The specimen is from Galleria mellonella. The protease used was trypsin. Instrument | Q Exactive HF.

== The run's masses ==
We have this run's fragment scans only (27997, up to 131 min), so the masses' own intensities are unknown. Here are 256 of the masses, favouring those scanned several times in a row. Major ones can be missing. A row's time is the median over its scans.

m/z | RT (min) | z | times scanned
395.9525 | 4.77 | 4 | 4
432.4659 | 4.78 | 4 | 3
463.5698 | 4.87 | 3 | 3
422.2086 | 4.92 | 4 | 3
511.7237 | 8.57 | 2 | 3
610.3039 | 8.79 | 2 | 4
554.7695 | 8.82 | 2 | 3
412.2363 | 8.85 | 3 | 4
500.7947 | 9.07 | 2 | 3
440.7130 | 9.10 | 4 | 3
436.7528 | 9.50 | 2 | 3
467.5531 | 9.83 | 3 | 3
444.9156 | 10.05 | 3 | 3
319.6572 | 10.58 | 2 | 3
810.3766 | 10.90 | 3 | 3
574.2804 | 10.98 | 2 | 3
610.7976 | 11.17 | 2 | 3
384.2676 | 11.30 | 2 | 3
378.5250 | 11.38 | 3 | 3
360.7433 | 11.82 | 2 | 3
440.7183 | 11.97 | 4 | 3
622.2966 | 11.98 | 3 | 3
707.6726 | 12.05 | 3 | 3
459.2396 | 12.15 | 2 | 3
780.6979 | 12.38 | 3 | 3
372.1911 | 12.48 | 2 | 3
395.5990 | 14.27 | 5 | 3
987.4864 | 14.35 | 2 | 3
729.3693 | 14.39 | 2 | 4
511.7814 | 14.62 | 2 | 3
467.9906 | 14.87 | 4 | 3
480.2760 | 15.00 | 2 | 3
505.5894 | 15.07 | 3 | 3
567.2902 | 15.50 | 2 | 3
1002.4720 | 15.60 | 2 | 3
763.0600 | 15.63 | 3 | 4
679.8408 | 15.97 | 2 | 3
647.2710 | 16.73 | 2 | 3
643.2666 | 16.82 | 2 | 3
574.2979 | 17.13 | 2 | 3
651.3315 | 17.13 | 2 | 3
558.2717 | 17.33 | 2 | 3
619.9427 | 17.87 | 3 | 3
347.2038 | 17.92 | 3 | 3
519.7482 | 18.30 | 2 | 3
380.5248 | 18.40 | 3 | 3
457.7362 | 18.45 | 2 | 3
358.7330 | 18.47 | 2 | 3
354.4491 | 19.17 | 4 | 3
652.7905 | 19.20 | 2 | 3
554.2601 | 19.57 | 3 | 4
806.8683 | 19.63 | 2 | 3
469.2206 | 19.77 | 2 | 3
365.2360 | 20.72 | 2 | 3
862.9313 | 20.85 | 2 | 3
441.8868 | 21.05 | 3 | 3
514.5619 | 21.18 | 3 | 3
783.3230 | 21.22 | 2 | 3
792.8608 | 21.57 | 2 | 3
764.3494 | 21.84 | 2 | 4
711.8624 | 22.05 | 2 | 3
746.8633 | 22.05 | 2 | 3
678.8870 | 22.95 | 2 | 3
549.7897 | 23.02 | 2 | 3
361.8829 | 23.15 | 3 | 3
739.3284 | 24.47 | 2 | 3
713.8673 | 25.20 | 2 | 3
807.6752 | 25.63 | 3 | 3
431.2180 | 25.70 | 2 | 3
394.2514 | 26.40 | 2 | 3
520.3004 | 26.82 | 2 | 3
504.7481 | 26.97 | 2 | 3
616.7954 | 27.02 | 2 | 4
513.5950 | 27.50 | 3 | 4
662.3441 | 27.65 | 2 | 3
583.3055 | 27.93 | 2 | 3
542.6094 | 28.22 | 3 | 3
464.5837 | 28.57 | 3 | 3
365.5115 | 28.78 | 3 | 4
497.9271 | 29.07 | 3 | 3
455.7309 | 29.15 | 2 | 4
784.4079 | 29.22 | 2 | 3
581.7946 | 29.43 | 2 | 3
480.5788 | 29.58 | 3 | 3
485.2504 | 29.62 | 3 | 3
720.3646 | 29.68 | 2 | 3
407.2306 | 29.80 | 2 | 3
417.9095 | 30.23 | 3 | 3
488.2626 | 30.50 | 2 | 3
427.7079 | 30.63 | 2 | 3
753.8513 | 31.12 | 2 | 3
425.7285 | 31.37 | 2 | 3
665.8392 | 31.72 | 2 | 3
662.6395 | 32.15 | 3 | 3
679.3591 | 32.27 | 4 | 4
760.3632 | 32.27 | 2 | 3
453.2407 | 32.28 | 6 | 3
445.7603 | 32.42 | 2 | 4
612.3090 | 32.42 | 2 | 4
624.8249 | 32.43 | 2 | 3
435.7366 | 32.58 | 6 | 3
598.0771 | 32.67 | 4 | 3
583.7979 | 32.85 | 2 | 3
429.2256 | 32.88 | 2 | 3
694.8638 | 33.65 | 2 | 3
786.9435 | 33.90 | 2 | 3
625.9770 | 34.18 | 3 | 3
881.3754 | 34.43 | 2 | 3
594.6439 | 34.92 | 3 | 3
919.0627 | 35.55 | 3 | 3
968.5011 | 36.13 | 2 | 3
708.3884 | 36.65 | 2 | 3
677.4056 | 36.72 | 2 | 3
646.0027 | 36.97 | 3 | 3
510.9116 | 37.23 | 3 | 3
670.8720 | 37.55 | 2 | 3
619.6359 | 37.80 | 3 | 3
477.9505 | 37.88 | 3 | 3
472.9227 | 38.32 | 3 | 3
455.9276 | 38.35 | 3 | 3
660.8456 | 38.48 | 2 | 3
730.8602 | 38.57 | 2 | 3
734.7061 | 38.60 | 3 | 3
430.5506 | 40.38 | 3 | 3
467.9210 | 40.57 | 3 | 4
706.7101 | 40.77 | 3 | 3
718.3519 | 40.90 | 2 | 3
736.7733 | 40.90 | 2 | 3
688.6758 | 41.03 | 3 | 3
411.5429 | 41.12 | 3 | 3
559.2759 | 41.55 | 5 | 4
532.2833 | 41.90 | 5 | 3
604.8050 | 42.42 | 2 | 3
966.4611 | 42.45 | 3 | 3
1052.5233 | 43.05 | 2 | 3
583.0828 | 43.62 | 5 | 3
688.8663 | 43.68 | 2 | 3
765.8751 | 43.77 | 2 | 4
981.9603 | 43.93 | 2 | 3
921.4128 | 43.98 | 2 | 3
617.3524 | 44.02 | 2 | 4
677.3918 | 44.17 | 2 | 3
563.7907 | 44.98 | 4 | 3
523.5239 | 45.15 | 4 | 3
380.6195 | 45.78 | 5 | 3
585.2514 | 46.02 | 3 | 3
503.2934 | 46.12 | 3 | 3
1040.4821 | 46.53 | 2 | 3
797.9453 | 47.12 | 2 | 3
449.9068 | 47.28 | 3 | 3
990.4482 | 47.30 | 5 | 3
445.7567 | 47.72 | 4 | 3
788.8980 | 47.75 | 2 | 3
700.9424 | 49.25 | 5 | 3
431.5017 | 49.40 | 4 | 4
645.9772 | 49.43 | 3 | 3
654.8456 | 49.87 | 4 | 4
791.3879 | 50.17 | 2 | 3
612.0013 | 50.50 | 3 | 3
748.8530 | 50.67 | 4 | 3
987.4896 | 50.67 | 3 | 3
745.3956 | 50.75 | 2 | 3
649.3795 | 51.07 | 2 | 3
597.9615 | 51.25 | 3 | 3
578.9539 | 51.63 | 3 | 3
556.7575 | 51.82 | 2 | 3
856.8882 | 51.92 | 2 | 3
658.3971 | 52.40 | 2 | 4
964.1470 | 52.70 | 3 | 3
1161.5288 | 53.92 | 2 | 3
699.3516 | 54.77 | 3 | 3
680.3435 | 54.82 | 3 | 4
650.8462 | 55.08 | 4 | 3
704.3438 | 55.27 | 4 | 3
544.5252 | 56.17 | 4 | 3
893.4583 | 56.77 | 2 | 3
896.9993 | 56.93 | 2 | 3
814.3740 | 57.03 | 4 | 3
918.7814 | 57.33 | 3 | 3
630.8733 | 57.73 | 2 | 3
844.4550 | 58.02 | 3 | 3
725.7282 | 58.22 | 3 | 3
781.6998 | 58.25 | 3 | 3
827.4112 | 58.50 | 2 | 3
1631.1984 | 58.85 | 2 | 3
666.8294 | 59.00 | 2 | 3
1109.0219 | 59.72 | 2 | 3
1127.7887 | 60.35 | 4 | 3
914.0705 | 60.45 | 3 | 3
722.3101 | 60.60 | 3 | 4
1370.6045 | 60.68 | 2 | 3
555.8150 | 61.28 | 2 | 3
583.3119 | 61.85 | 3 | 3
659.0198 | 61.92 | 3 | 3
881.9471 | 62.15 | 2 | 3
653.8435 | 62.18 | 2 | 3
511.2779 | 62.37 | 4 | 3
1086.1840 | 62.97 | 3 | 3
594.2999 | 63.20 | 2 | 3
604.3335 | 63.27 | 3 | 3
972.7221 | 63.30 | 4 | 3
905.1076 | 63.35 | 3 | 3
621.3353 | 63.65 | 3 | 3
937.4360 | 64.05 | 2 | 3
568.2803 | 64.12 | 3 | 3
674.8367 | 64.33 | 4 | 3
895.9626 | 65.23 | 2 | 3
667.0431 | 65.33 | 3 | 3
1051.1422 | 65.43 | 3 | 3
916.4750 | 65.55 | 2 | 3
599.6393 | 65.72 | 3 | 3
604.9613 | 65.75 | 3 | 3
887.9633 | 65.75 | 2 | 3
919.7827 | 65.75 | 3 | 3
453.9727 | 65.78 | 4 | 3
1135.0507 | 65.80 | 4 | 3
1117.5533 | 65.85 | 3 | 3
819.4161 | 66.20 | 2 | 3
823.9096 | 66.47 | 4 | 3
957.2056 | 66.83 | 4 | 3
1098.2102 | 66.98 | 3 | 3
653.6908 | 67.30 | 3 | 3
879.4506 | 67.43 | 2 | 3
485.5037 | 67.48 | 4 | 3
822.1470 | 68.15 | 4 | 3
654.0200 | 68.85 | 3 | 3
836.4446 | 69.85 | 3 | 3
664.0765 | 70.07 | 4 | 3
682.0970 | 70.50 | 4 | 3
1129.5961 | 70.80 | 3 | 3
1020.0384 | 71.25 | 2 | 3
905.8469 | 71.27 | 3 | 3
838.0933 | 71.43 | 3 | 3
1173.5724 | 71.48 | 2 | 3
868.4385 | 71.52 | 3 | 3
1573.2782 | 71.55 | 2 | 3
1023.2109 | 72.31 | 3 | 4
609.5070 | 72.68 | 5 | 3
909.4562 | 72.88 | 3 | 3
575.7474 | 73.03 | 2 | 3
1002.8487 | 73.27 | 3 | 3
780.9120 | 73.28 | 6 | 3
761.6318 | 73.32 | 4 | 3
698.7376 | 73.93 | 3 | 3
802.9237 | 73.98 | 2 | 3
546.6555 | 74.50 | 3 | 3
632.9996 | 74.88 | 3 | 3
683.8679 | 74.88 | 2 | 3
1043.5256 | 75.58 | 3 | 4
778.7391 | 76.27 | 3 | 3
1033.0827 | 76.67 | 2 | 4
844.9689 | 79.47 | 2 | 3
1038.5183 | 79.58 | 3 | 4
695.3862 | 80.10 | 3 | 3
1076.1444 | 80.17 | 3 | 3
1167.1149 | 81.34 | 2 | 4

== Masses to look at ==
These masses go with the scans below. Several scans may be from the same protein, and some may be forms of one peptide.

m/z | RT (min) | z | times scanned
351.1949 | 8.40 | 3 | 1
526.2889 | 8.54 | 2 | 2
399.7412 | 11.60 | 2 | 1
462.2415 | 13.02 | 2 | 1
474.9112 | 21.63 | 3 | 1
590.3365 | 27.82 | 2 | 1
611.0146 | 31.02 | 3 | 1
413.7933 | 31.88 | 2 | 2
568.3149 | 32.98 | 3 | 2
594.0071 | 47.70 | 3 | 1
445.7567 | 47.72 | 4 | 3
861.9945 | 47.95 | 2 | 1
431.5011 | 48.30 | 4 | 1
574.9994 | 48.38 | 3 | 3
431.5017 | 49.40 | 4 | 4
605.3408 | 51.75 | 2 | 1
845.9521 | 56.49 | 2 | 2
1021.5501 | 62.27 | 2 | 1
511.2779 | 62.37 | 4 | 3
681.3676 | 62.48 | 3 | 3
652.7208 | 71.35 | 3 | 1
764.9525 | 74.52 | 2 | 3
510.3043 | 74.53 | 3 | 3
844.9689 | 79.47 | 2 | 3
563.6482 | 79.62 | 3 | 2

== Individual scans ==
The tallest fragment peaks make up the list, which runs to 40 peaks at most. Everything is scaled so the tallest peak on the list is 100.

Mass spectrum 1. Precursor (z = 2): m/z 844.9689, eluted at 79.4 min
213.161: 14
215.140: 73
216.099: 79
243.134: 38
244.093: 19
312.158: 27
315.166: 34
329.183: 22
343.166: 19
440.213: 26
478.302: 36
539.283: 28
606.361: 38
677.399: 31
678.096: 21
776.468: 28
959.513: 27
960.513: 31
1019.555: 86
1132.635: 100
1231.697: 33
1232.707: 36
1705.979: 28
Match: EISQVINEVAQFLAK
Assignment confidence: 99%
From: Apolipophorin isoform X1 (LOC113521068, A0A6J1X726)
Peak identities: int(VI) 213.161, a2 215.140, int(SQ) 216.099, b2 243.134, int(NE) 244.093, b3-H2O 312.158, int(SQV) 315.166, int(ISQ) 329.183, b4-H2O 440.213, y4 478.302, b5-H2O 539.283, y5 606.361, y6 677.399, y7 776.468, y9 1019.555, y10 1132.635, y11 1231.697, y11 iso1 1232.707

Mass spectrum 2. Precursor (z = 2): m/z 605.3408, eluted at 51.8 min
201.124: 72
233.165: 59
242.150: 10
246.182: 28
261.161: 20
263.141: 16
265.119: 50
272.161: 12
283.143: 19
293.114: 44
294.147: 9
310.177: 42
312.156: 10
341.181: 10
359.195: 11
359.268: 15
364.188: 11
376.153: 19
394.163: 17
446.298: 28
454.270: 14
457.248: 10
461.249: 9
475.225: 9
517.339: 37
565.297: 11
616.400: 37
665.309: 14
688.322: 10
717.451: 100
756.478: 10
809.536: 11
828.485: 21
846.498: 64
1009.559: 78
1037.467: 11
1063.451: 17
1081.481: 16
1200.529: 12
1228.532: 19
Match: SLYETVASIVK
Assignment confidence: 99%
From: Apolipophorin isoform X1 (LOC113521068, A0A6J1X726)
Peak identities: b2 201.124, y2 246.182, int(YE-CO) 265.119, int(TVA) 272.161, int(YE) 293.114, int(TVAS) 359.195, y3 359.268, b3 364.188, int(YET-H2O) 376.153, int(YET) 394.163, y4 446.298, b4-H2O 475.225, y5 517.339, y6 616.400, y7 717.451, y8-H2O 828.485, y8 846.498, y9 1009.559

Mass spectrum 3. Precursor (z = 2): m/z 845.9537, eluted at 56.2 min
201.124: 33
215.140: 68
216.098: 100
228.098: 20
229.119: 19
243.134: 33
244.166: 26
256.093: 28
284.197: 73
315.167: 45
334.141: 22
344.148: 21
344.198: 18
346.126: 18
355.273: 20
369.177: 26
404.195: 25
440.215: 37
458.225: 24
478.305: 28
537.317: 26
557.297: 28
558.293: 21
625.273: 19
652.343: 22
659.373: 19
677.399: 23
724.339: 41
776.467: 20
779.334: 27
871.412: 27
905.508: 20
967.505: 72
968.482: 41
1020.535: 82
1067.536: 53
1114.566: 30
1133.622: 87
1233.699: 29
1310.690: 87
Match: EISQVIN(+0.98)EVAQFLAK isolated at M+1
Assignment confidence: 90%
From: Apolipophorin isoform X1 (LOC113521068, A0A6J1X726)
Peak identities: y2-NH3 201.124, a2 215.140, b2 243.134, int(SQV) 315.167, int(N(+0.98)EV) 344.148, b4-H2O 440.215, b4 458.225, y4 478.305, b5 557.297, y6 677.399, y7 776.467, y8 905.508, y9 1020.535, b10-NH3 1067.536, y10 1133.622

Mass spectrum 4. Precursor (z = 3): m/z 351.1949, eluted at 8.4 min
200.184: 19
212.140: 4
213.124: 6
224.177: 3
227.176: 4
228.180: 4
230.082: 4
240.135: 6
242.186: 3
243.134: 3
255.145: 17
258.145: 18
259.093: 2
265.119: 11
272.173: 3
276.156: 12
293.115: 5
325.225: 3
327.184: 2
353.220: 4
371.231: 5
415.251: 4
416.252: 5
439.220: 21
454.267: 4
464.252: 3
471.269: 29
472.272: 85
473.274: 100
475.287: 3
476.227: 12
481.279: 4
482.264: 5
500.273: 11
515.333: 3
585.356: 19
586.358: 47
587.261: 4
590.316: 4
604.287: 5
Match: KIEEIYEK
Assignment confidence: 98%
From: Apolipophorin isoform X1 (LOC113521068, A0A6J1X726)
Peak identities: b2-H2O 224.177, b2 242.186, y2-H2O 258.145, y2 276.156, b3-H2O 353.220, b3 371.231, y3 439.220, b4-H2O 482.264, b4 500.273

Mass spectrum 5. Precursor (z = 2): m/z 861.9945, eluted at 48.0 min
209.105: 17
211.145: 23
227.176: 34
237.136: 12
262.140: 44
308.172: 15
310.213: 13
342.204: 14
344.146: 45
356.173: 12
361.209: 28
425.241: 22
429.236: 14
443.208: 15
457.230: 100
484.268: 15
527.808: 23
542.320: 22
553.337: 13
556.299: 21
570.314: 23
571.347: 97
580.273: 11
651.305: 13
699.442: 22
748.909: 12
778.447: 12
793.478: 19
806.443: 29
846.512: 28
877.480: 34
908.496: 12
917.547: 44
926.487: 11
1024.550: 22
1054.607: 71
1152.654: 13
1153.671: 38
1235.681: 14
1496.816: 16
Match: IIDDIVHAFKPLVDK
Assignment confidence: 99%
From: Apolipophorin isoform X1 (LOC113521068, A0A6J1X726)
Peak identities: int(HA) 209.105, int(PL) 211.145, b2 227.176, int(VH) 237.136, y2 262.140, int(VHA) 308.172, int(PLV) 310.213, b3 342.204, int(IDD) 344.146, int(HAF) 356.173, y3 361.209, int(PLVD) 425.241, a4 429.236, b4 457.230, int(HAFK) 484.268, y9^2+ 527.808, a5 542.320, y5-H2O 553.337, b5 570.314, y5 571.347, y6 699.442, y13^2+ 748.909, a7 778.447, b7 806.443, y7 846.512, b8 877.480, y8 917.547, b9 1024.550, y9 1054.607, b10 1152.654, y10 1153.671, y13 1496.816

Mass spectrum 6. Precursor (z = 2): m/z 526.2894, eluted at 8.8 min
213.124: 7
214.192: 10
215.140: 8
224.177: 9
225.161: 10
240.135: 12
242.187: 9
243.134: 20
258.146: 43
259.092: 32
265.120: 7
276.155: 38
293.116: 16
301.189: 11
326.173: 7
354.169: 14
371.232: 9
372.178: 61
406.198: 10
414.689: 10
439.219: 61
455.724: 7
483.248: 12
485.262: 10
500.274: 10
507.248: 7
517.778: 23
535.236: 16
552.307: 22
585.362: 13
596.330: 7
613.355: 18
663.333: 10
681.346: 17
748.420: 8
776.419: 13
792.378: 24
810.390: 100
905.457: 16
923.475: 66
Same neutral mass as scan 4, in a different charge state and at about the same time. The peaks in common include that scan's b2, b3, b4, y2 and y3.
Match: KIEEIYEK
Assignment confidence: 99%
From: Apolipophorin isoform X1 (LOC113521068, A0A6J1X726)
Peak identities: a2 214.192, int(IE-CO) 215.140, b2-H2O 224.177, b2-NH3 225.161, b2 242.187, int(IE) 243.134, y2-H2O 258.146, int(EE) 259.092, int(YE-CO) 265.120, y2 276.155, int(YE) 293.116, int(IEE-H2O) 354.169, b3 371.232, int(IEE) 372.178, int(EIY) 406.198, y3 439.219, b4-NH3 483.248, int(IEEI) 485.262, b4 500.274, p-NH3^2+ 517.778, y4 552.307, a5 585.362, b5-NH3 596.330, b5 613.355, y5-H2O 663.333, y5 681.346, a6 748.420, b6 776.419, y6-H2O 792.378, y6 810.390, b7 905.457, y7 923.475

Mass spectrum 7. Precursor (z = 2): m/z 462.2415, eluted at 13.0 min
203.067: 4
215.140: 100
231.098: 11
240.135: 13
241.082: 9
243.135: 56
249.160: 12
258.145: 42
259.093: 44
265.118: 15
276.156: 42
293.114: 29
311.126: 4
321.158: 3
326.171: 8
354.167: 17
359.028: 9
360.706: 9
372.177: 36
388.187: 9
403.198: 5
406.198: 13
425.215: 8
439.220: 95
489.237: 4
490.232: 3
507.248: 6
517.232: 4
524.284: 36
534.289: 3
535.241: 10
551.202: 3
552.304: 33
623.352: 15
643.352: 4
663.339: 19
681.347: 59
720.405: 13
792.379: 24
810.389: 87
Relative to scan 4, the neutral mass is about 128.09 Da lighter. Recurring here: scan 4's y2 and y3. Moved by the same mass: that scan's b3 to 243.135 (b2 here), b4 to 372.177 (b3 here).
Match: IEEIYEK
Assignment confidence: 98%
From: Apolipophorin isoform X1 (LOC113521068, A0A6J1X726)
Peak identities: a2 215.140, int(EE-CO) 231.098, int(EE-H2O) 241.082, b2 243.135, y2-H2O 258.145, int(EE) 259.093, int(YE-CO) 265.118, y2 276.156, int(YE) 293.114, b3-H2O 354.167, b3 372.177, int(EIY-H2O) 388.187, int(EIY) 406.198, y3 439.220, y4-H2O 534.289, int(EEIY) 535.241, y4 552.304, y5-H2O 663.339, y5 681.347, y6-H2O 792.379, y6 810.389

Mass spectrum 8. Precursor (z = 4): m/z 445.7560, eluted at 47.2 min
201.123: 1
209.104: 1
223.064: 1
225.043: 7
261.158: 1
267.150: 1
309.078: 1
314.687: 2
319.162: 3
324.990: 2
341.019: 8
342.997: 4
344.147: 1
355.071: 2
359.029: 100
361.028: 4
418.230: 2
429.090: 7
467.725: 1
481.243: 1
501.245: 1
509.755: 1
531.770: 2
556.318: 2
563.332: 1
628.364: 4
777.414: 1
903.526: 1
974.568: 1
Match: IIDDIVHAFKPLVD(+57.02)K
Assignment confidence: 35%
Next best: IIDDIVHAFKPLVDK(+57.02), probability 5%
From: Apolipophorin isoform X1 (LOC113521068, A0A6J1X726), if the peptide is right
Peak identities, taking the likeliest candidate: y5^2+ 314.687, y2 319.162, y3 418.230, y9^2+ 556.318, y5 628.364, y13^2+ 777.414, y7 903.526, y8 974.568

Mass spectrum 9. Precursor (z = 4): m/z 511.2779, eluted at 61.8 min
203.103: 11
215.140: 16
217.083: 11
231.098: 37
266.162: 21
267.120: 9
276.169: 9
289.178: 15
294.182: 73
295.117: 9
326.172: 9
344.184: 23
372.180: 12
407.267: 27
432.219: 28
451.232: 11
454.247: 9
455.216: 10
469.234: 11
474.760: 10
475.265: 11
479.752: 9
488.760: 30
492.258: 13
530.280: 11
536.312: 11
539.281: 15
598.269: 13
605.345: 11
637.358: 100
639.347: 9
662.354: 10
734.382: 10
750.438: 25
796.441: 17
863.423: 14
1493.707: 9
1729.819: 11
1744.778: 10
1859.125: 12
Match: HKPELEELTNTITEIFK
Assignment confidence: 99%
From: Apolipophorin isoform X1 (LOC113521068, A0A6J1X726)
Peak identities: int(TE-CO) 203.103, int(LT) 215.140, int(TE) 231.098, b2 266.162, y2-H2O 276.169, y2 294.182, b8^3+ 326.172, int(ELT) 344.184, int(ELE) 372.180, y3 407.267, b7^2+ 432.219, int(PELE) 469.234, y8-NH3^2+ 474.760, y8-NH3^2+ iso1 475.265, b8-H2O^2+ 479.752, b8^2+ 488.760, b4 492.258, b9-H2O^2+ 530.280, y4 536.312, b9^2+ 539.281, int(PELEE) 598.269, b5 605.345, y5 637.358, b6 734.382, y6 750.438, b7 863.423

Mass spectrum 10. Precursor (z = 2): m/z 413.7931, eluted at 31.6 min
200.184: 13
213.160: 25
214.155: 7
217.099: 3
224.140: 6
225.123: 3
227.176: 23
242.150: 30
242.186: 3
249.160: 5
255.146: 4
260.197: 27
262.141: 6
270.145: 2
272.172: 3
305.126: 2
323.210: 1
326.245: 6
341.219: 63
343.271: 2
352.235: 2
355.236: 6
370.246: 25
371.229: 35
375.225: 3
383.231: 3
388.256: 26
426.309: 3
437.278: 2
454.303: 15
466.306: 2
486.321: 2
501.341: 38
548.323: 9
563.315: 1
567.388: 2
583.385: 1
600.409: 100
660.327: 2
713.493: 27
Match: IIVIQLK
Assignment confidence: 85%
From: Apolipophorin isoform X1 (LOC113521068, A0A6J1X726)
Peak identities: int(IV) 213.160, int(IQ-CO) 214.155, b2 227.176, int(IQ) 242.150, y2-H2O 242.186, y2 260.197, b3 326.245, int(VIQ) 341.219, int(IQL) 355.236, y3-H2O 370.246, y3-NH3 371.229, y3 388.256, int(IVIQ) 454.303, y4 501.341, b5 567.388, y5-NH3 583.385, y5 600.409, y6 713.493

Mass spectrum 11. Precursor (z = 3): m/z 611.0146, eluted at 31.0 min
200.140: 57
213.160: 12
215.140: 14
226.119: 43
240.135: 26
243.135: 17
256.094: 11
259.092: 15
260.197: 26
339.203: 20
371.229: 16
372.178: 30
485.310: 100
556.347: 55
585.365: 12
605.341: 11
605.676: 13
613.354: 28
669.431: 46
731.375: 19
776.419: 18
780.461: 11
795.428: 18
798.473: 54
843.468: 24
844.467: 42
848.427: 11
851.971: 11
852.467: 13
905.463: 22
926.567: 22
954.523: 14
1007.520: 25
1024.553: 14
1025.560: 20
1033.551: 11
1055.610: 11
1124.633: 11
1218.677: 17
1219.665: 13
Relative to scan 6, the neutral mass is about 779.46 Da heavier. Recurring here: that scan's b3, b5, b6 and b7. Moved by the same mass: scan 6's y2 to 1055.610 (y9 here), y3 to 1218.677 (y10 here).
Match: KIEEIYEKEIAPQIK
Assignment confidence: 99%
From: Apolipophorin isoform X1 (LOC113521068, A0A6J1X726)
Peak identities: int(IE-CO) 215.140, int(PQ) 226.119, int(IE) 243.135, int(EE) 259.092, y2 260.197, int(PQI) 339.203, b3 371.229, int(IEE) 372.178, y4 485.310, y5 556.347, a5 585.365, p-NH3^3+ 605.341, p-NH3^3+ iso1 605.676, b5 613.354, y6 669.431, b6 776.419, y7-H2O 780.461, y13^2+ 795.428, y7 798.473, y14^2+ 851.971, y14^2+ iso1 852.467, b7 905.463, y8 926.567, b8 1033.551, y9 1055.610, y10 1218.677

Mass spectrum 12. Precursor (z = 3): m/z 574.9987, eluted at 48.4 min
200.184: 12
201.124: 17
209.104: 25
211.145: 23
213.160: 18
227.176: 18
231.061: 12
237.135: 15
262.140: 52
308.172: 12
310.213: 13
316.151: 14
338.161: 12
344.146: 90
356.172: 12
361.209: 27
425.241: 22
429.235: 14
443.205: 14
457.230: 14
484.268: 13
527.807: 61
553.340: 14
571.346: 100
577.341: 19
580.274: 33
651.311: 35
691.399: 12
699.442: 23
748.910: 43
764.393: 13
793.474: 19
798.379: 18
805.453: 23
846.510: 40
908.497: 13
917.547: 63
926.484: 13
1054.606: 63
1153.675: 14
The same neutral mass as scan 5, at another charge and at about the same time. Recurring here: that scan's y5, y6, y7, y8, y9, y9^2+, y10 and y13^2+.
Match: IIDDIVHAFKPLVDK
Assignment confidence: 99%
From: Apolipophorin isoform X1 (LOC113521068, A0A6J1X726)
Peak identities: int(HA) 209.104, int(PL) 211.145, int(IV) 213.160, b2 227.176, int(DD) 231.061, int(VH) 237.135, y2 262.140, int(VHA) 308.172, int(PLV) 310.213, int(IDD) 344.146, int(HAF) 356.172, y3 361.209, int(PLVD) 425.241, a4 429.235, b4 457.230, int(HAFK) 484.268, y9^2+ 527.807, y5-H2O 553.340, y5 571.346, y10^2+ 577.341, y12^2+ 691.399, y6 699.442, y13^2+ 748.910, y14^2+ 805.453, y7 846.510, y8 917.547, y9 1054.606, y10 1153.675

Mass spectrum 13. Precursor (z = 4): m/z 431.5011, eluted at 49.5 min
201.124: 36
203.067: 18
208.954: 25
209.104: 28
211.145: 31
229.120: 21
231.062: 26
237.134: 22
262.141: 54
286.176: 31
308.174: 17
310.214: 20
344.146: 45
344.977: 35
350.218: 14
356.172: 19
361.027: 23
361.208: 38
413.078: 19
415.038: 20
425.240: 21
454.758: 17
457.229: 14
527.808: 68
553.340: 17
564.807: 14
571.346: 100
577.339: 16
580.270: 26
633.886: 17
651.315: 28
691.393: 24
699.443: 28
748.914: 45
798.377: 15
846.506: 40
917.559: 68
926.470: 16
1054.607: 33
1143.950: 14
Same neutral mass as scan 5, in a different charge state. Shared peaks include scan 5's y3, y5, y6, y7, y8, y9, y9^2+ and y13^2+.
Match: IIDDIVHAFKPLVDK
Assignment confidence: 99%
From: Apolipophorin isoform X1 (LOC113521068, A0A6J1X726)
Peak identities: int(ID-CO) 201.124, int(DD-CO) 203.067, int(HA) 209.104, int(PL) 211.145, int(ID) 229.120, int(DD) 231.062, int(VH) 237.134, y2 262.141, y5^2+ 286.176, int(VHA) 308.174, int(PLV) 310.214, int(IDD) 344.146, y6^2+ 350.218, int(HAF) 356.172, y3 361.208, int(PLVD) 425.240, b4 457.229, y9^2+ 527.808, y5-H2O 553.340, y5 571.346, y10^2+ 577.339, y11^2+ 633.886, y12^2+ 691.393, y6 699.443, y13^2+ 748.914, y7 846.506, y8 917.559, y9 1054.607

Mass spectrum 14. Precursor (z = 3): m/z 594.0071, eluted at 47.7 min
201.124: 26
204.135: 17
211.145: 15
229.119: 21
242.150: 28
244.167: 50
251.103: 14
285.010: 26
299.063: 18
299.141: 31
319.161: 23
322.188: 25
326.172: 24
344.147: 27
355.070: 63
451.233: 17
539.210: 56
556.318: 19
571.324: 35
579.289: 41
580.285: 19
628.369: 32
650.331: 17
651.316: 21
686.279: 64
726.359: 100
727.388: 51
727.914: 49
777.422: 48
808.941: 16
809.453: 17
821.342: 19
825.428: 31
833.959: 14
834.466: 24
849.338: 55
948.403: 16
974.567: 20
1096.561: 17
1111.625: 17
Match: IIDDIVHAFKPLVDK(+57.02)
Assignment confidence: 25%
Next best: IIDDIVHAFKPLVD(+57.02)K, probability 10%
From: Apolipophorin isoform X1 (LOC113521068, A0A6J1X726), if the peptide is right
Peak identities, taking the likeliest candidate: y1 204.135, y2 319.161, y9^2+ 556.318, y5 628.369, y13^2+ 777.422, y14^2+ 833.959, y14^2+ iso1 834.466, y8 974.567, y9 1111.625

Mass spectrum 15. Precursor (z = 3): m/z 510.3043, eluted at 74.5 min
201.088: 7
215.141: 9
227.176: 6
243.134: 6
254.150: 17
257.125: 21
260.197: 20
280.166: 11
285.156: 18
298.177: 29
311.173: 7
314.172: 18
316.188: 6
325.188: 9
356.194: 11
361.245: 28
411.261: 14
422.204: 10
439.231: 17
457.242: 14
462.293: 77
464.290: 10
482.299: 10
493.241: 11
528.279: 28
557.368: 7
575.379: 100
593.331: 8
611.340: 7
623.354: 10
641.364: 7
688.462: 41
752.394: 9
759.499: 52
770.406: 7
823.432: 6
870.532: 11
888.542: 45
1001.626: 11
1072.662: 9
Match: ATVGQALEAIITTIK
Assignment confidence: 99%
From: Apolipophorin isoform X1 (LOC113521068, A0A6J1X726)
Peak identities: int(EA) 201.088, int(IT) 215.141, int(II) 227.176, int(LE) 243.134, b3-H2O 254.150, int(GQA) 257.125, y2 260.197, int(VGQ) 285.156, int(ITT-H2O) 298.177, b4-H2O 311.173, int(ALE) 314.172, int(ITT) 316.188, int(VGQA) 356.194, y3 361.245, b5-H2O 439.231, b5 457.242, y4 462.293, b6 528.279, y5-H2O 557.368, y5 575.379, b7-H2O 623.354, b7 641.364, y6 688.462, b8-H2O 752.394, y7 759.499, b8 770.406, b9-H2O 823.432, y8-H2O 870.532, y8 888.542, y9 1001.626, y10 1072.662

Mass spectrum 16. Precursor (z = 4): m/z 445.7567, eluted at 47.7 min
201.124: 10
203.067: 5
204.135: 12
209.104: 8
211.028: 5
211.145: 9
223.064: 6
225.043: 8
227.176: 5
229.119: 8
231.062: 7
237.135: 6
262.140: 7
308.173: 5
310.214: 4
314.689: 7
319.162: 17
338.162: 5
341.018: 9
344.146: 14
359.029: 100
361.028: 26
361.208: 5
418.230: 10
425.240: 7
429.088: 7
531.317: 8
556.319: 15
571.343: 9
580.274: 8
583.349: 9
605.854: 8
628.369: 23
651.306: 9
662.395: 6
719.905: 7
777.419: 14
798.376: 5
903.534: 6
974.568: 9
Relative to scan 13, the neutral mass is about 57.02 Da heavier. Shifted by that mass, divided by the ion's charge: scan 13's y2 to 319.162, y3 to 418.230, y5 to 628.369, y5^2+ to 314.689, y7 to 903.534.
Match: IIDDIVHAFKPLVDK(+57.02)
Assignment confidence: 55%
Next best: IIDDIVHAFKPLVD(+57.02)K, probability 20%
From: Apolipophorin isoform X1 (LOC113521068, A0A6J1X726), if the peptide is right
Peak identities, taking the likeliest candidate: y1 204.135, b2 227.176, int(VHA) 308.173, int(PLV) 310.214, y5^2+ 314.689, y2 319.162, int(IDD) 344.146, y3 418.230, int(PLVD) 425.240, y4 531.317, y9^2+ 556.319, y10^2+ 605.854, y5 628.369, y11^2+ 662.395, y12^2+ 719.905, y13^2+ 777.419, y7 903.534, y8 974.568

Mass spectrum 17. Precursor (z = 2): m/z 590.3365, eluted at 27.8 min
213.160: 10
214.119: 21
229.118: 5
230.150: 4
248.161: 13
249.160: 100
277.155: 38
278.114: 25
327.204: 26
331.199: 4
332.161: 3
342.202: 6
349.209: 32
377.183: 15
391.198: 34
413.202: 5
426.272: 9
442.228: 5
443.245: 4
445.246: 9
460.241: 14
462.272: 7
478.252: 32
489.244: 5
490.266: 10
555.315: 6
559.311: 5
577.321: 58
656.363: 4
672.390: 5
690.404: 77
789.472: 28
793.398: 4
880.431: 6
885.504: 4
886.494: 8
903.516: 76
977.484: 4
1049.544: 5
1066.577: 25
Match: IYNVIVETTK
Assignment confidence: 99%
From: Apolipophorin isoform X1 (LOC113521068, A0A6J1X726)
Peak identities: int(VI) 213.160, int(NV) 214.119, int(VE) 229.118, y2-H2O 230.150, y2 248.161, a2 249.160, b2 277.155, int(YN) 278.114, int(NVI) 327.204, y3-H2O 331.199, int(IVE) 342.202, y3 349.209, int(YNV) 377.183, b3 391.198, int(NVIV) 426.272, y4-H2O 460.241, a4 462.272, y4 478.252, b4 490.266, y5-H2O 559.311, y5 577.321, y6-H2O 672.390, y6 690.404, y7 789.472, y8-H2O 885.504, y8-NH3 886.494, y8 903.516, y9-NH3 1049.544, y9 1066.577

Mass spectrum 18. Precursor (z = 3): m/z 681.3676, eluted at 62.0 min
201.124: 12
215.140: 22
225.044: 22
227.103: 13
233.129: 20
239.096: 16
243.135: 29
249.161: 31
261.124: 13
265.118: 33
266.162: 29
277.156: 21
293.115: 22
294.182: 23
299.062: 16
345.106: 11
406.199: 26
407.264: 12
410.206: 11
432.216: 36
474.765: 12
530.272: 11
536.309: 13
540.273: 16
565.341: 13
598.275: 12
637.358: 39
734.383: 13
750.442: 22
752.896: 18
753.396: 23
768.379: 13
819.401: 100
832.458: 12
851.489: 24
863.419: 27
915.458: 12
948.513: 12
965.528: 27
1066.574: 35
Same neutral mass as scan 9, in a different charge state and at about the same time. Shared peaks include scan 9's b6, b7, b7^2+, y2, y3, y4, y5 and y6.
Match: HKPELEELTNTITEIFK
Assignment confidence: 99%
From: Apolipophorin isoform X1 (LOC113521068, A0A6J1X726)
Peak identities: int(LT) 215.140, int(PE) 227.103, int(EL) 243.135, b2 266.162, y2-NH3 277.156, y2 294.182, y3 407.264, b7^2+ 432.216, b9-H2O^2+ 530.272, y4 536.309, int(PELEE) 598.275, y5 637.358, b6 734.383, y6 750.442, y7 851.489, b7 863.419, y8-NH3 948.513, y8 965.528, y9 1066.574

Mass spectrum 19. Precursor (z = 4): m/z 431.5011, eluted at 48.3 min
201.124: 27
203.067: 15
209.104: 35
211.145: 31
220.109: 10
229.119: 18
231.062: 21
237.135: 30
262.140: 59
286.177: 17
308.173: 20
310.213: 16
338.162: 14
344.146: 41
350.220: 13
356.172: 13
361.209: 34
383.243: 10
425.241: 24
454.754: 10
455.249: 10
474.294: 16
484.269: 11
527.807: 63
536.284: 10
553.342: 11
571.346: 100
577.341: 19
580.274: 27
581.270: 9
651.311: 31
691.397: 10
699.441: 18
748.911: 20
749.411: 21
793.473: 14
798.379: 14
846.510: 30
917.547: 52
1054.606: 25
Same precursor as scan 13. Shared peaks include that scan's y6^2+, y7, y8, y9, y9^2+, y10^2+, y12^2+ and y13^2+.
Match: IIDDIVHAFKPLVDK
Assignment confidence: 99%
From: Apolipophorin isoform X1 (LOC113521068, A0A6J1X726)
Peak identities: int(ID-CO) 201.124, int(DD-CO) 203.067, int(HA) 209.104, int(PL) 211.145, int(ID) 229.119, int(DD) 231.062, int(VH) 237.135, y2 262.140, y5^2+ 286.177, int(VHA) 308.173, int(PLV) 310.213, int(IDD) 344.146, y6^2+ 350.220, int(HAF) 356.172, y3 361.209, int(PLVD) 425.241, y4 474.294, int(HAFK) 484.269, y9^2+ 527.807, y5 571.346, y10^2+ 577.341, y12^2+ 691.397, y6 699.441, y13^2+ 748.911, y13^2+ iso1 749.411, y7 846.510, y8 917.547, y9 1054.606

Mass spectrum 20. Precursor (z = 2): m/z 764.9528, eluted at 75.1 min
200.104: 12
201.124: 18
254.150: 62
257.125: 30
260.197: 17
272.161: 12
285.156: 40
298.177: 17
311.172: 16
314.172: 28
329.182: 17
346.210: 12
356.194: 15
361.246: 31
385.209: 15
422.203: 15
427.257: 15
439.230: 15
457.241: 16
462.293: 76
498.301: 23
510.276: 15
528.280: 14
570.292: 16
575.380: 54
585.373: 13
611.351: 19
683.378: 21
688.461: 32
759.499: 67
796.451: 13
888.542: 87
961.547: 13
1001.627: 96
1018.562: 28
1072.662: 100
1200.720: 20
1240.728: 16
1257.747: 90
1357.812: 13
The same neutral mass as scan 15, at another charge. Recurring here: that scan's y3, y4, y5, y6, y7, y8, y9 and y10.
Match: ATVGQALEAIITTIK
Assignment confidence: 99%
From: Apolipophorin isoform X1 (LOC113521068, A0A6J1X726)
Peak identities: int(QA) 200.104, int(TV) 201.124, b3-H2O 254.150, int(GQA) 257.125, y2 260.197, b3 272.161, int(VGQ) 285.156, b4-H2O 311.172, int(ALE) 314.172, b4 329.182, int(VGQA) 356.194, y3 361.246, int(ALEA) 385.209, int(LEAI) 427.257, b5-H2O 439.230, b5 457.241, y4 462.293, b6 528.280, y5 575.380, y6 688.461, y7 759.499, y8 888.542, y9 1001.627, y10 1072.662, y11 1200.720, y12 1257.747

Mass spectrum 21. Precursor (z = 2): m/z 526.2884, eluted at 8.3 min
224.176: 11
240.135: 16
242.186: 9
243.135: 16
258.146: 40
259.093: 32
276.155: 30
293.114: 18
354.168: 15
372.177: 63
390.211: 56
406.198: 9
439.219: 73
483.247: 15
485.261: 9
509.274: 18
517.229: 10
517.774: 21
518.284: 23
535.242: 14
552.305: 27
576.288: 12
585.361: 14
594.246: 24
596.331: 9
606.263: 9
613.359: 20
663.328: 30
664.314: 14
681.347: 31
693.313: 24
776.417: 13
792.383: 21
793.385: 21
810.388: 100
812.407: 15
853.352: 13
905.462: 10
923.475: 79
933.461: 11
Same neutral mass as scan 4, in a different charge state and at about the same time. Recurring here: scan 4's b2, y2 and y3.
Match: KIEEIYEK
Assignment confidence: 99%
From: Apolipophorin isoform X1 (LOC113521068, A0A6J1X726)
Peak identities: b2-H2O 224.176, b2 242.186, int(IE) 243.135, y2-H2O 258.146, int(EE) 259.093, y2 276.155, int(YE) 293.114, int(IEE-H2O) 354.168, int(IEE) 372.177, int(EIY) 406.198, y3 439.219, b4-NH3 483.247, int(IEEI) 485.261, p-NH3^2+ 517.774, int(EEIY) 535.242, y4 552.305, a5 585.361, b5-NH3 596.331, b5 613.359, y5-H2O 663.328, y5-NH3 664.314, y5 681.347, b6 776.417, y6-H2O 792.383, y6-H2O iso1 793.385, y6 810.388, b7 905.462, y7 923.475

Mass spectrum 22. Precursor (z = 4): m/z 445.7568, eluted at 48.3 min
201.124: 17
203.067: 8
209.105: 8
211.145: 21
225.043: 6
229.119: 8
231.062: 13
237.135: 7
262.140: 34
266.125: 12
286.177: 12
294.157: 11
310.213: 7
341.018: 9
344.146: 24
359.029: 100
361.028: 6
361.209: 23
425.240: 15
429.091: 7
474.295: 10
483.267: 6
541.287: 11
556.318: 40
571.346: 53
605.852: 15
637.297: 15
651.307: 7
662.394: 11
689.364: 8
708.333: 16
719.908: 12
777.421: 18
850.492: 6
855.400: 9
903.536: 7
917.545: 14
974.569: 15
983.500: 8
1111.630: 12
Relative to scan 13, this peptide measures about 57.02 Da heavier. Recurring here: scan 13's y2, y3, y5 and y5^2+. Moved by the same mass, divided by the ion's charge: scan 13's y7 to 903.536, y8 to 974.569, y9 to 1111.630, y9^2+ to 556.318, y10^2+ to 605.852.
Match: IIDDIVHAFK(+57.02)PLVDK
Assignment confidence: 65%
Next best: IIDDIVH(+57.02)AFKPLVDK, probability 5%
From: Apolipophorin isoform X1 (LOC113521068, A0A6J1X726), if the peptide is right
Peak identities, taking the likeliest candidate: int(ID-CO) 201.124, int(DD-CO) 203.067, int(HA) 209.105, int(PL) 211.145, int(ID) 229.119, int(DD) 231.062, int(VH) 237.135, y2 262.140, y5^2+ 286.177, int(PLV) 310.213, int(IDD) 344.146, y3 361.209, int(PLVD) 425.240, y4 474.295, int(HAFK(+57.02)) 541.287, y9^2+ 556.318, y5 571.346, y10^2+ 605.852, y11^2+ 662.394, y12^2+ 719.908, y13^2+ 777.421, y7 903.536, y8 974.569, y9 1111.630

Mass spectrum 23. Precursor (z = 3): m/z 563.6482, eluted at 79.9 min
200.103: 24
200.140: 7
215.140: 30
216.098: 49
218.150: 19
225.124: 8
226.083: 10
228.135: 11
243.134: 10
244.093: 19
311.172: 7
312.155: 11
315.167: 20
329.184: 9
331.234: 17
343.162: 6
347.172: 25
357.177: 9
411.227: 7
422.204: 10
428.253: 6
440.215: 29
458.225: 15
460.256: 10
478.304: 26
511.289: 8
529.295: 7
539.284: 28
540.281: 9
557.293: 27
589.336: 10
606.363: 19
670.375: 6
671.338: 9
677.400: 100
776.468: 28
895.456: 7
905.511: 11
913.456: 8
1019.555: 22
Same neutral mass as scan 1, at another charge and at about the same time. The peaks in common include that scan's b2, y4, y5, y6, y7 and y9.
Match: EISQVINEVAQFLAK
Assignment confidence: 99%
From: Apolipophorin isoform X1 (LOC113521068, A0A6J1X726)
Peak identities: int(AQ) 200.103, y2-H2O 200.140, a2 215.140, int(SQ) 216.098, y2 218.150, b2-H2O 225.124, int(NE-H2O) 226.083, int(QV) 228.135, b2 243.134, int(NE) 244.093, int(ISQ-H2O) 311.172, b3-H2O 312.155, int(SQV) 315.167, int(ISQ) 329.184, y3 331.234, int(NEV) 343.162, int(AQF) 347.172, int(INE) 357.177, int(ISQV) 428.253, b4-H2O 440.215, b4 458.225, int(AQFL) 460.256, y4 478.304, b5-H2O 539.284, b5 557.293, y5-NH3 589.336, y5 606.363, b6 670.375, y6 677.400, y7 776.468, b8-H2O 895.456, y8 905.511, b8 913.456, y9 1019.555

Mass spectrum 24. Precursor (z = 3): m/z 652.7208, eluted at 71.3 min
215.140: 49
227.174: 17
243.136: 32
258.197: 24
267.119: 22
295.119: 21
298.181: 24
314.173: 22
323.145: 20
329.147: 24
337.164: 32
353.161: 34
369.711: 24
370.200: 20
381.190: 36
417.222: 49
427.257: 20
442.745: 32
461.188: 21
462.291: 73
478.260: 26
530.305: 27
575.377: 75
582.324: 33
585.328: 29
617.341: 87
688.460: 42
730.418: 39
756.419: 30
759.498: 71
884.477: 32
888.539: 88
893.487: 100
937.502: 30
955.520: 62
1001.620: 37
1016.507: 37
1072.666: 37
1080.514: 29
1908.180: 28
Compared with scan 15, this peptide measures about 427.25 Da heavier. Shared peaks include scan 15's y4, y5, y6, y7, y8, y9 and y10. Shifted by that mass: scan 15's b5 to 884.477 (b8 here), b6 to 955.520 (b9 here).
Match: ELK(+57.02)ATVGQALEAIITTIK
Assignment confidence: 60%
Next best: E(+57.02)LKATVGQALEAIITTIK, probability 5%
From: Apolipophorin isoform X1 (LOC113521068, A0A6J1X726), if the peptide is right
Peak identities, taking the likeliest candidate: a2 215.140, int(II) 227.174, b2 243.136, int(ALE) 314.173, b7-H2O^2+ 369.711, b7-NH3^2+ 370.200, int(LEAI) 427.257, b8^2+ 442.745, y4 462.291, b9^2+ 478.260, y5 575.377, b5-H2O 582.324, y6 688.460, b7 756.419, y7 759.498, b8 884.477, y8 888.539, b9-H2O 937.502, b9 955.520, y9 1001.620, y10 1072.666

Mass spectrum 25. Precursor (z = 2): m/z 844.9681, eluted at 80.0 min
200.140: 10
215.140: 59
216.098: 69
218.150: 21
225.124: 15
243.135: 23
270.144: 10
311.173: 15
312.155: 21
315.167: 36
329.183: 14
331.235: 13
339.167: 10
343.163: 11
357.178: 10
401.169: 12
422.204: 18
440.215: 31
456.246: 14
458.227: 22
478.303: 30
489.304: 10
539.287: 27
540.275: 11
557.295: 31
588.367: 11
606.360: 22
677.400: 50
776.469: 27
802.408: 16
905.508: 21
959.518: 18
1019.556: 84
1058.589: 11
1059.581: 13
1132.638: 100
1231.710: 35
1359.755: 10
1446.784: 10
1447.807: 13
The same neutral mass as scan 23, at another charge and at about the same time. The peaks in common include that scan's y2, y3, y4, y5, y6, y7, y8 and y9.
Match: EISQVINEVAQFLAK
Assignment confidence: 99%
From: Apolipophorin isoform X1 (LOC113521068, A0A6J1X726)
Peak identities: y2-H2O 200.140, a2 215.140, int(SQ) 216.098, y2 218.150, b2-H2O 225.124, b2 243.135, int(ISQ-H2O) 311.173, b3-H2O 312.155, int(SQV) 315.167, int(ISQ) 329.183, y3 331.235, int(INE-H2O) 339.167, int(NEV) 343.163, int(INE) 357.178, b4-H2O 440.215, int(VINE) 456.246, b4 458.227, y4 478.303, b5-H2O 539.287, b5 557.295, y5 606.360, y6 677.400, y7 776.469, y8 905.508, y9 1019.556, y10 1132.638, y11 1231.710, y12 1359.755

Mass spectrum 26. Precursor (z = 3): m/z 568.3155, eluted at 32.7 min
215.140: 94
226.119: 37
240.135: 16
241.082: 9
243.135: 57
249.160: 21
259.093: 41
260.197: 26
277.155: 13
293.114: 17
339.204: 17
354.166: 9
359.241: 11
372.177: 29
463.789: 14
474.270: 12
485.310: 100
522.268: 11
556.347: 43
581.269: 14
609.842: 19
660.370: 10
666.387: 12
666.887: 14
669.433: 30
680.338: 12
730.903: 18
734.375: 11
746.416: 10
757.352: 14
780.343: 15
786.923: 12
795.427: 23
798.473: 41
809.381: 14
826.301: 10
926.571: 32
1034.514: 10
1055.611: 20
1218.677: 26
Compared with scan 11, this peptide measures about 128.10 Da lighter. Recurring here: scan 11's y4, y5, y6, y7, y8, y9, y10 and y13^2+. Moved by the same mass: that scan's b3 to 243.135 (b2 here).
Match: IEEIYEKEIAPQIK
Assignment confidence: 99%
From: Apolipophorin isoform X1 (LOC113521068, A0A6J1X726)
Peak identities: a2 215.140, int(PQ) 226.119, int(EE-H2O) 241.082, b2 243.135, int(IY-CO) 249.160, int(EE) 259.093, y2 260.197, int(IY) 277.155, int(YE) 293.114, int(PQI) 339.204, b3-H2O 354.166, b3 372.177, y8^2+ 463.789, y4 485.310, y5 556.347, y10^2+ 609.842, y11^2+ 666.387, y11^2+ iso1 666.887, y6 669.433, y12^2+ 730.903, y13^2+ 795.427, y7 798.473, y8 926.571, b8 1034.514, y9 1055.611, y10 1218.677

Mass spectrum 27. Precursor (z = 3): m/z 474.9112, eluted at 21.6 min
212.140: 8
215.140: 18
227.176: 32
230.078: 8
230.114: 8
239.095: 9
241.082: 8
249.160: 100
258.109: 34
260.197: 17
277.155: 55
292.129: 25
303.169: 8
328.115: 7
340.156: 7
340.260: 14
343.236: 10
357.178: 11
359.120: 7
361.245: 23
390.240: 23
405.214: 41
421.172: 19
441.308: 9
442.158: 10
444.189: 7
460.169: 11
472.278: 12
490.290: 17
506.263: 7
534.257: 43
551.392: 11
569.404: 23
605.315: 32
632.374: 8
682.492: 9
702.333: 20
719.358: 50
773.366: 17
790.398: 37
Match: IYQEVANDETLK
Assignment confidence: 99%
From: Apolipophorin isoform X1 (LOC113521068, A0A6J1X726)
Peak identities: int(TL) 215.140, int(ND) 230.078, int(QE-CO) 230.114, a2 249.160, int(QE) 258.109, y2 260.197, b2 277.155, int(YQ) 292.129, y3-H2O 343.236, int(QEV) 357.178, int(NDE) 359.120, y3 361.245, b3 405.214, int(YQE) 421.172, int(NDET) 460.169, y4-H2O 472.278, y4 490.290, a4 506.263, b4 534.257, y5 605.315, y6-NH3 702.333, y6 719.358, y7-NH3 773.366, y7 790.398

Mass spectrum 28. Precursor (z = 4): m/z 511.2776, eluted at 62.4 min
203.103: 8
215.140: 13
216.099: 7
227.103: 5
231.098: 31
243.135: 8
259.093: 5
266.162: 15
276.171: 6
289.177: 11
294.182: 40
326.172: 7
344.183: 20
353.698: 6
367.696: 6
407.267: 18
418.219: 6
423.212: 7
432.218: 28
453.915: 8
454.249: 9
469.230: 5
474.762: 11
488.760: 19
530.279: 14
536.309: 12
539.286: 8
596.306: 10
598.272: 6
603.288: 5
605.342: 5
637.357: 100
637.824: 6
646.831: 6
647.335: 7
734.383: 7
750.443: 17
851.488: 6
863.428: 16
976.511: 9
Same neutral mass as scan 18, at another charge and at about the same time. Recurring here: that scan's b7, b7^2+, y2, y3, y4, y5, y6 and y7.
Match: HKPELEELTNTITEIFK
Assignment confidence: 99%
From: Apolipophorin isoform X1 (LOC113521068, A0A6J1X726)
Peak identities: int(TE-CO) 203.103, int(LT) 215.140, int(TN) 216.099, int(PE) 227.103, int(TE) 231.098, int(EL) 243.135, int(EE) 259.093, b2 266.162, y2-H2O 276.171, y2 294.182, b8^3+ 326.172, int(ELT) 344.183, b6^2+ 367.696, y3 407.267, b7-H2O^2+ 423.212, b7^2+ 432.218, int(PELE) 469.230, b8^2+ 488.760, b9-H2O^2+ 530.279, y4 536.309, b9^2+ 539.286, b10^2+ 596.306, int(PELEE) 598.272, b5 605.342, y5 637.357, b11-H2O^2+ 637.824, b11^2+ 646.831, b11^2+ iso1 647.335, b6 734.383, y6 750.443, y7 851.488, b7 863.428, b8 976.511

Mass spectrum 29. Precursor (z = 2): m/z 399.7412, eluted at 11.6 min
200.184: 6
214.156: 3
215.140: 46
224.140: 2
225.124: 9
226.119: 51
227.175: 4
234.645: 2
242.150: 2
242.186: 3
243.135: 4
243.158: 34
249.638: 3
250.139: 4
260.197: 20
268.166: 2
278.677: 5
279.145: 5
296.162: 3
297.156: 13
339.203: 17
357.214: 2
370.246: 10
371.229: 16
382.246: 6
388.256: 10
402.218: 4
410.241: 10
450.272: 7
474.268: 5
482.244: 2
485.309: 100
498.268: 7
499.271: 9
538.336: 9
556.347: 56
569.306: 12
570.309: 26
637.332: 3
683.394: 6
Compared with scan 26, the neutral mass is about 904.46 Da lighter. Shared peaks include scan 26's y2, y4 and y5. Shifted by that mass, divided by the ion's charge: scan 26's y12^2+ to 278.677 (y5^2+ here).
Match: EIAPQIK
Assignment confidence: 98%
From: Apolipophorin isoform X1 (LOC113521068, A0A6J1X726)
Peak identities: int(QI-CO) 214.156, a2 215.140, b2-H2O 225.124, int(PQ) 226.119, y4-NH3^2+ 234.645, int(QI) 242.150, y2-H2O 242.186, b2 243.135, y4^2+ 243.158, y2 260.197, y5^2+ 278.677, b3-H2O 296.162, int(APQ) 297.156, int(PQI) 339.203, y3-H2O 370.246, y3-NH3 371.229, y3 388.256, int(IAPQ) 410.241, y4 485.309, y5 556.347

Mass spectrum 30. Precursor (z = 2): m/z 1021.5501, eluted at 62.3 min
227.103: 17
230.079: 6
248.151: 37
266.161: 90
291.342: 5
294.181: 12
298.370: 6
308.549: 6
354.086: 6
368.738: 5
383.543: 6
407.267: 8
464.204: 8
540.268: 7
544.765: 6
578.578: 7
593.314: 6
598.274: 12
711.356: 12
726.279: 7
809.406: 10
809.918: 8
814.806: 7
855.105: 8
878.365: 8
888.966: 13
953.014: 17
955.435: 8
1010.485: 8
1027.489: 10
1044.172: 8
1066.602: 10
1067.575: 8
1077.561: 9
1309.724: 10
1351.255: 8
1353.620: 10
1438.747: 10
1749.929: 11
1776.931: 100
Same neutral mass as scan 9, in a different charge state and at about the same time. Recurring here: that scan's b2, y2 and y3.
Match: HKPELEELTNTITEIFK
Assignment confidence: 90%
From: Apolipophorin isoform X1 (LOC113521068, A0A6J1X726)
Peak identities: int(PE) 227.103, b2-H2O 248.151, b2 266.161, y2 294.181, y3 407.267, int(PELEE) 598.274, int(PELEEL) 711.356, b14-H2O^2+ 809.406, y15^2+ 888.966, y16^2+ 953.014, b9 1077.561, y15 1776.931

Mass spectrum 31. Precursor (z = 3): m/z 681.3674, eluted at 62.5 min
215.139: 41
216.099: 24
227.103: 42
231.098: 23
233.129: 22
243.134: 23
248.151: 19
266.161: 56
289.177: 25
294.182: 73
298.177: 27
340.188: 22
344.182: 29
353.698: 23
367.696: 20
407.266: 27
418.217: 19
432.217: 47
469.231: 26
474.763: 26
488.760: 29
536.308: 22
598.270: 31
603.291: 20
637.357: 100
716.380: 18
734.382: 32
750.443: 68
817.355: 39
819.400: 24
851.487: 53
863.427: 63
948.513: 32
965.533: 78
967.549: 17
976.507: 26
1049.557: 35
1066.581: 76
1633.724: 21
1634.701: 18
Same precursor as scan 18. Shared peaks include that scan's y2, y3, y4, y5, y6, y7, y8 and y9.
Match: HKPELEELTNTITEIFK
Assignment confidence: 99%
From: Apolipophorin isoform X1 (LOC113521068, A0A6J1X726)
Peak identities: int(LT) 215.139, int(TN) 216.099, int(PE) 227.103, int(TE) 231.098, int(EL) 243.134, b2-H2O 248.151, b2 266.161, y2 294.182, int(PEL) 340.188, int(ELT) 344.182, b6^2+ 367.696, y3 407.266, b7^2+ 432.217, int(PELE) 469.231, b8^2+ 488.760, y4 536.308, int(PELEE) 598.270, y5 637.357, b6-H2O 716.380, b6 734.382, y6 750.443, y7 851.487, b7 863.427, y8-NH3 948.513, y8 965.533, b8 976.507, y9-NH3 1049.557, y9 1066.581

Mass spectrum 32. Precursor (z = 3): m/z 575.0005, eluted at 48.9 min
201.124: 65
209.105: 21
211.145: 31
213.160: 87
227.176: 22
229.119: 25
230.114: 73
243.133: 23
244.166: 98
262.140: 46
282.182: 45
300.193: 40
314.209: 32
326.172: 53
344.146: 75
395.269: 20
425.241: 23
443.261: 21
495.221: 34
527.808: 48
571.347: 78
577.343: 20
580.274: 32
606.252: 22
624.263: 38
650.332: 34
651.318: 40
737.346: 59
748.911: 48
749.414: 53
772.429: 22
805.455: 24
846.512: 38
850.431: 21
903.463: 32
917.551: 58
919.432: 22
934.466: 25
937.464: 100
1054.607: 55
Same neutral mass as scan 13, at another charge. Shared peaks include scan 13's y2, y5, y7, y8, y9, y9^2+, y10^2+ and y13^2+.
Match: IIDDIVHAFKPLVDK
Assignment confidence: 99%
From: Apolipophorin isoform X1 (LOC113521068, A0A6J1X726)
Peak identities: b2 227.176, y2 262.140, a3 314.209, int(IDD) 344.146, int(PLVD) 425.241, y9^2+ 527.808, y5 571.347, y10^2+ 577.343, y13^2+ 748.911, y13^2+ iso1 749.414, y14^2+ 805.455, y7 846.512, y8 917.551, y9 1054.607

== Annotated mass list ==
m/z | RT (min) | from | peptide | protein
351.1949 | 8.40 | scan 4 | KIEEIYEK | Apolipophorin isoform X1 (A0A6J1X726)
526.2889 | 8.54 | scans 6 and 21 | KIEEIYEK | Apolipophorin isoform X1 (A0A6J1X726)
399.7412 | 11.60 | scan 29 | EIAPQIK | Apolipophorin isoform X1 (A0A6J1X726)
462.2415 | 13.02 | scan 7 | IEEIYEK | Apolipophorin isoform X1 (A0A6J1X726)
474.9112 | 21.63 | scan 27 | IYQEVANDETLK | Apolipophorin isoform X1 (A0A6J1X726)
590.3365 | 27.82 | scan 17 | IYNVIVETTK | Apolipophorin isoform X1 (A0A6J1X726)
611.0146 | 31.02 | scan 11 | KIEEIYEKEIAPQIK | Apolipophorin isoform X1 (A0A6J1X726)
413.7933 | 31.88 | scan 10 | IIVIQLK | Apolipophorin isoform X1 (A0A6J1X726)
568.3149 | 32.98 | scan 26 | IEEIYEKEIAPQIK | Apolipophorin isoform X1 (A0A6J1X726)
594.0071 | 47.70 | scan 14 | IIDDIVHAFKPLVDK(+57.02) (only a guess) | Apolipophorin isoform X1 (A0A6J1X726), if the peptide is right
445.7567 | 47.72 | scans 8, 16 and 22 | IIDDIVHAFK(+57.02)PLVDK (uncertain) | Apolipophorin isoform X1 (A0A6J1X726), if the peptide is right
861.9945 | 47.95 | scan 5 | IIDDIVHAFKPLVDK | Apolipophorin isoform X1 (A0A6J1X726)
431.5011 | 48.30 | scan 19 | IIDDIVHAFKPLVDK | Apolipophorin isoform X1 (A0A6J1X726)
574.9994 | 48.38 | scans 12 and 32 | IIDDIVHAFKPLVDK | Apolipophorin isoform X1 (A0A6J1X726)
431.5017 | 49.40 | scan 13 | IIDDIVHAFKPLVDK | Apolipophorin isoform X1 (A0A6J1X726)
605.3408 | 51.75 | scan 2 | SLYETVASIVK | Apolipophorin isoform X1 (A0A6J1X726)
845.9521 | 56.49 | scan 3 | EISQVIN(+0.98)EVAQFLAK isolated at M+1 | Apolipophorin isoform X1 (A0A6J1X726)
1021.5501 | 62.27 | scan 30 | HKPELEELTNTITEIFK | Apolipophorin isoform X1 (A0A6J1X726)
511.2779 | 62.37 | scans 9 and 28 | HKPELEELTNTITEIFK | Apolipophorin isoform X1 (A0A6J1X726)
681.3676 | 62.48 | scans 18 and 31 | HKPELEELTNTITEIFK | Apolipophorin isoform X1 (A0A6J1X726)
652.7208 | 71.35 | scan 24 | ELK(+57.02)ATVGQALEAIITTIK (uncertain) | Apolipophorin isoform X1 (A0A6J1X726), if the peptide is right
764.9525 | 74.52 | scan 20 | ATVGQALEAIITTIK | Apolipophorin isoform X1 (A0A6J1X726)
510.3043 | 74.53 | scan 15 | ATVGQALEAIITTIK | Apolipophorin isoform X1 (A0A6J1X726)
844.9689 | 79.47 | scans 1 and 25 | EISQVINEVAQFLAK | Apolipophorin isoform X1 (A0A6J1X726)
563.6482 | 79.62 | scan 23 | EISQVINEVAQFLAK | Apolipophorin isoform X1 (A0A6J1X726)

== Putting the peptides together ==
- Scans 1, 2, 3, 4, 5, 6, 7, 9, 10, 11, 12, 13, 15, 17, 18, 19, 20, 21, 23, 25, 26, 27, 28, 29, 30, 31 and 32: 13 peptides of Apolipophorin isoform X1 (LOC113521068, A0A6J1X726). These scans cover residues 2431-2508, 2532-2548, 2553-2559 and 2563-2577 of its 3305 residues. Scans 8, 14, 16, 22 and 24 may belong here too.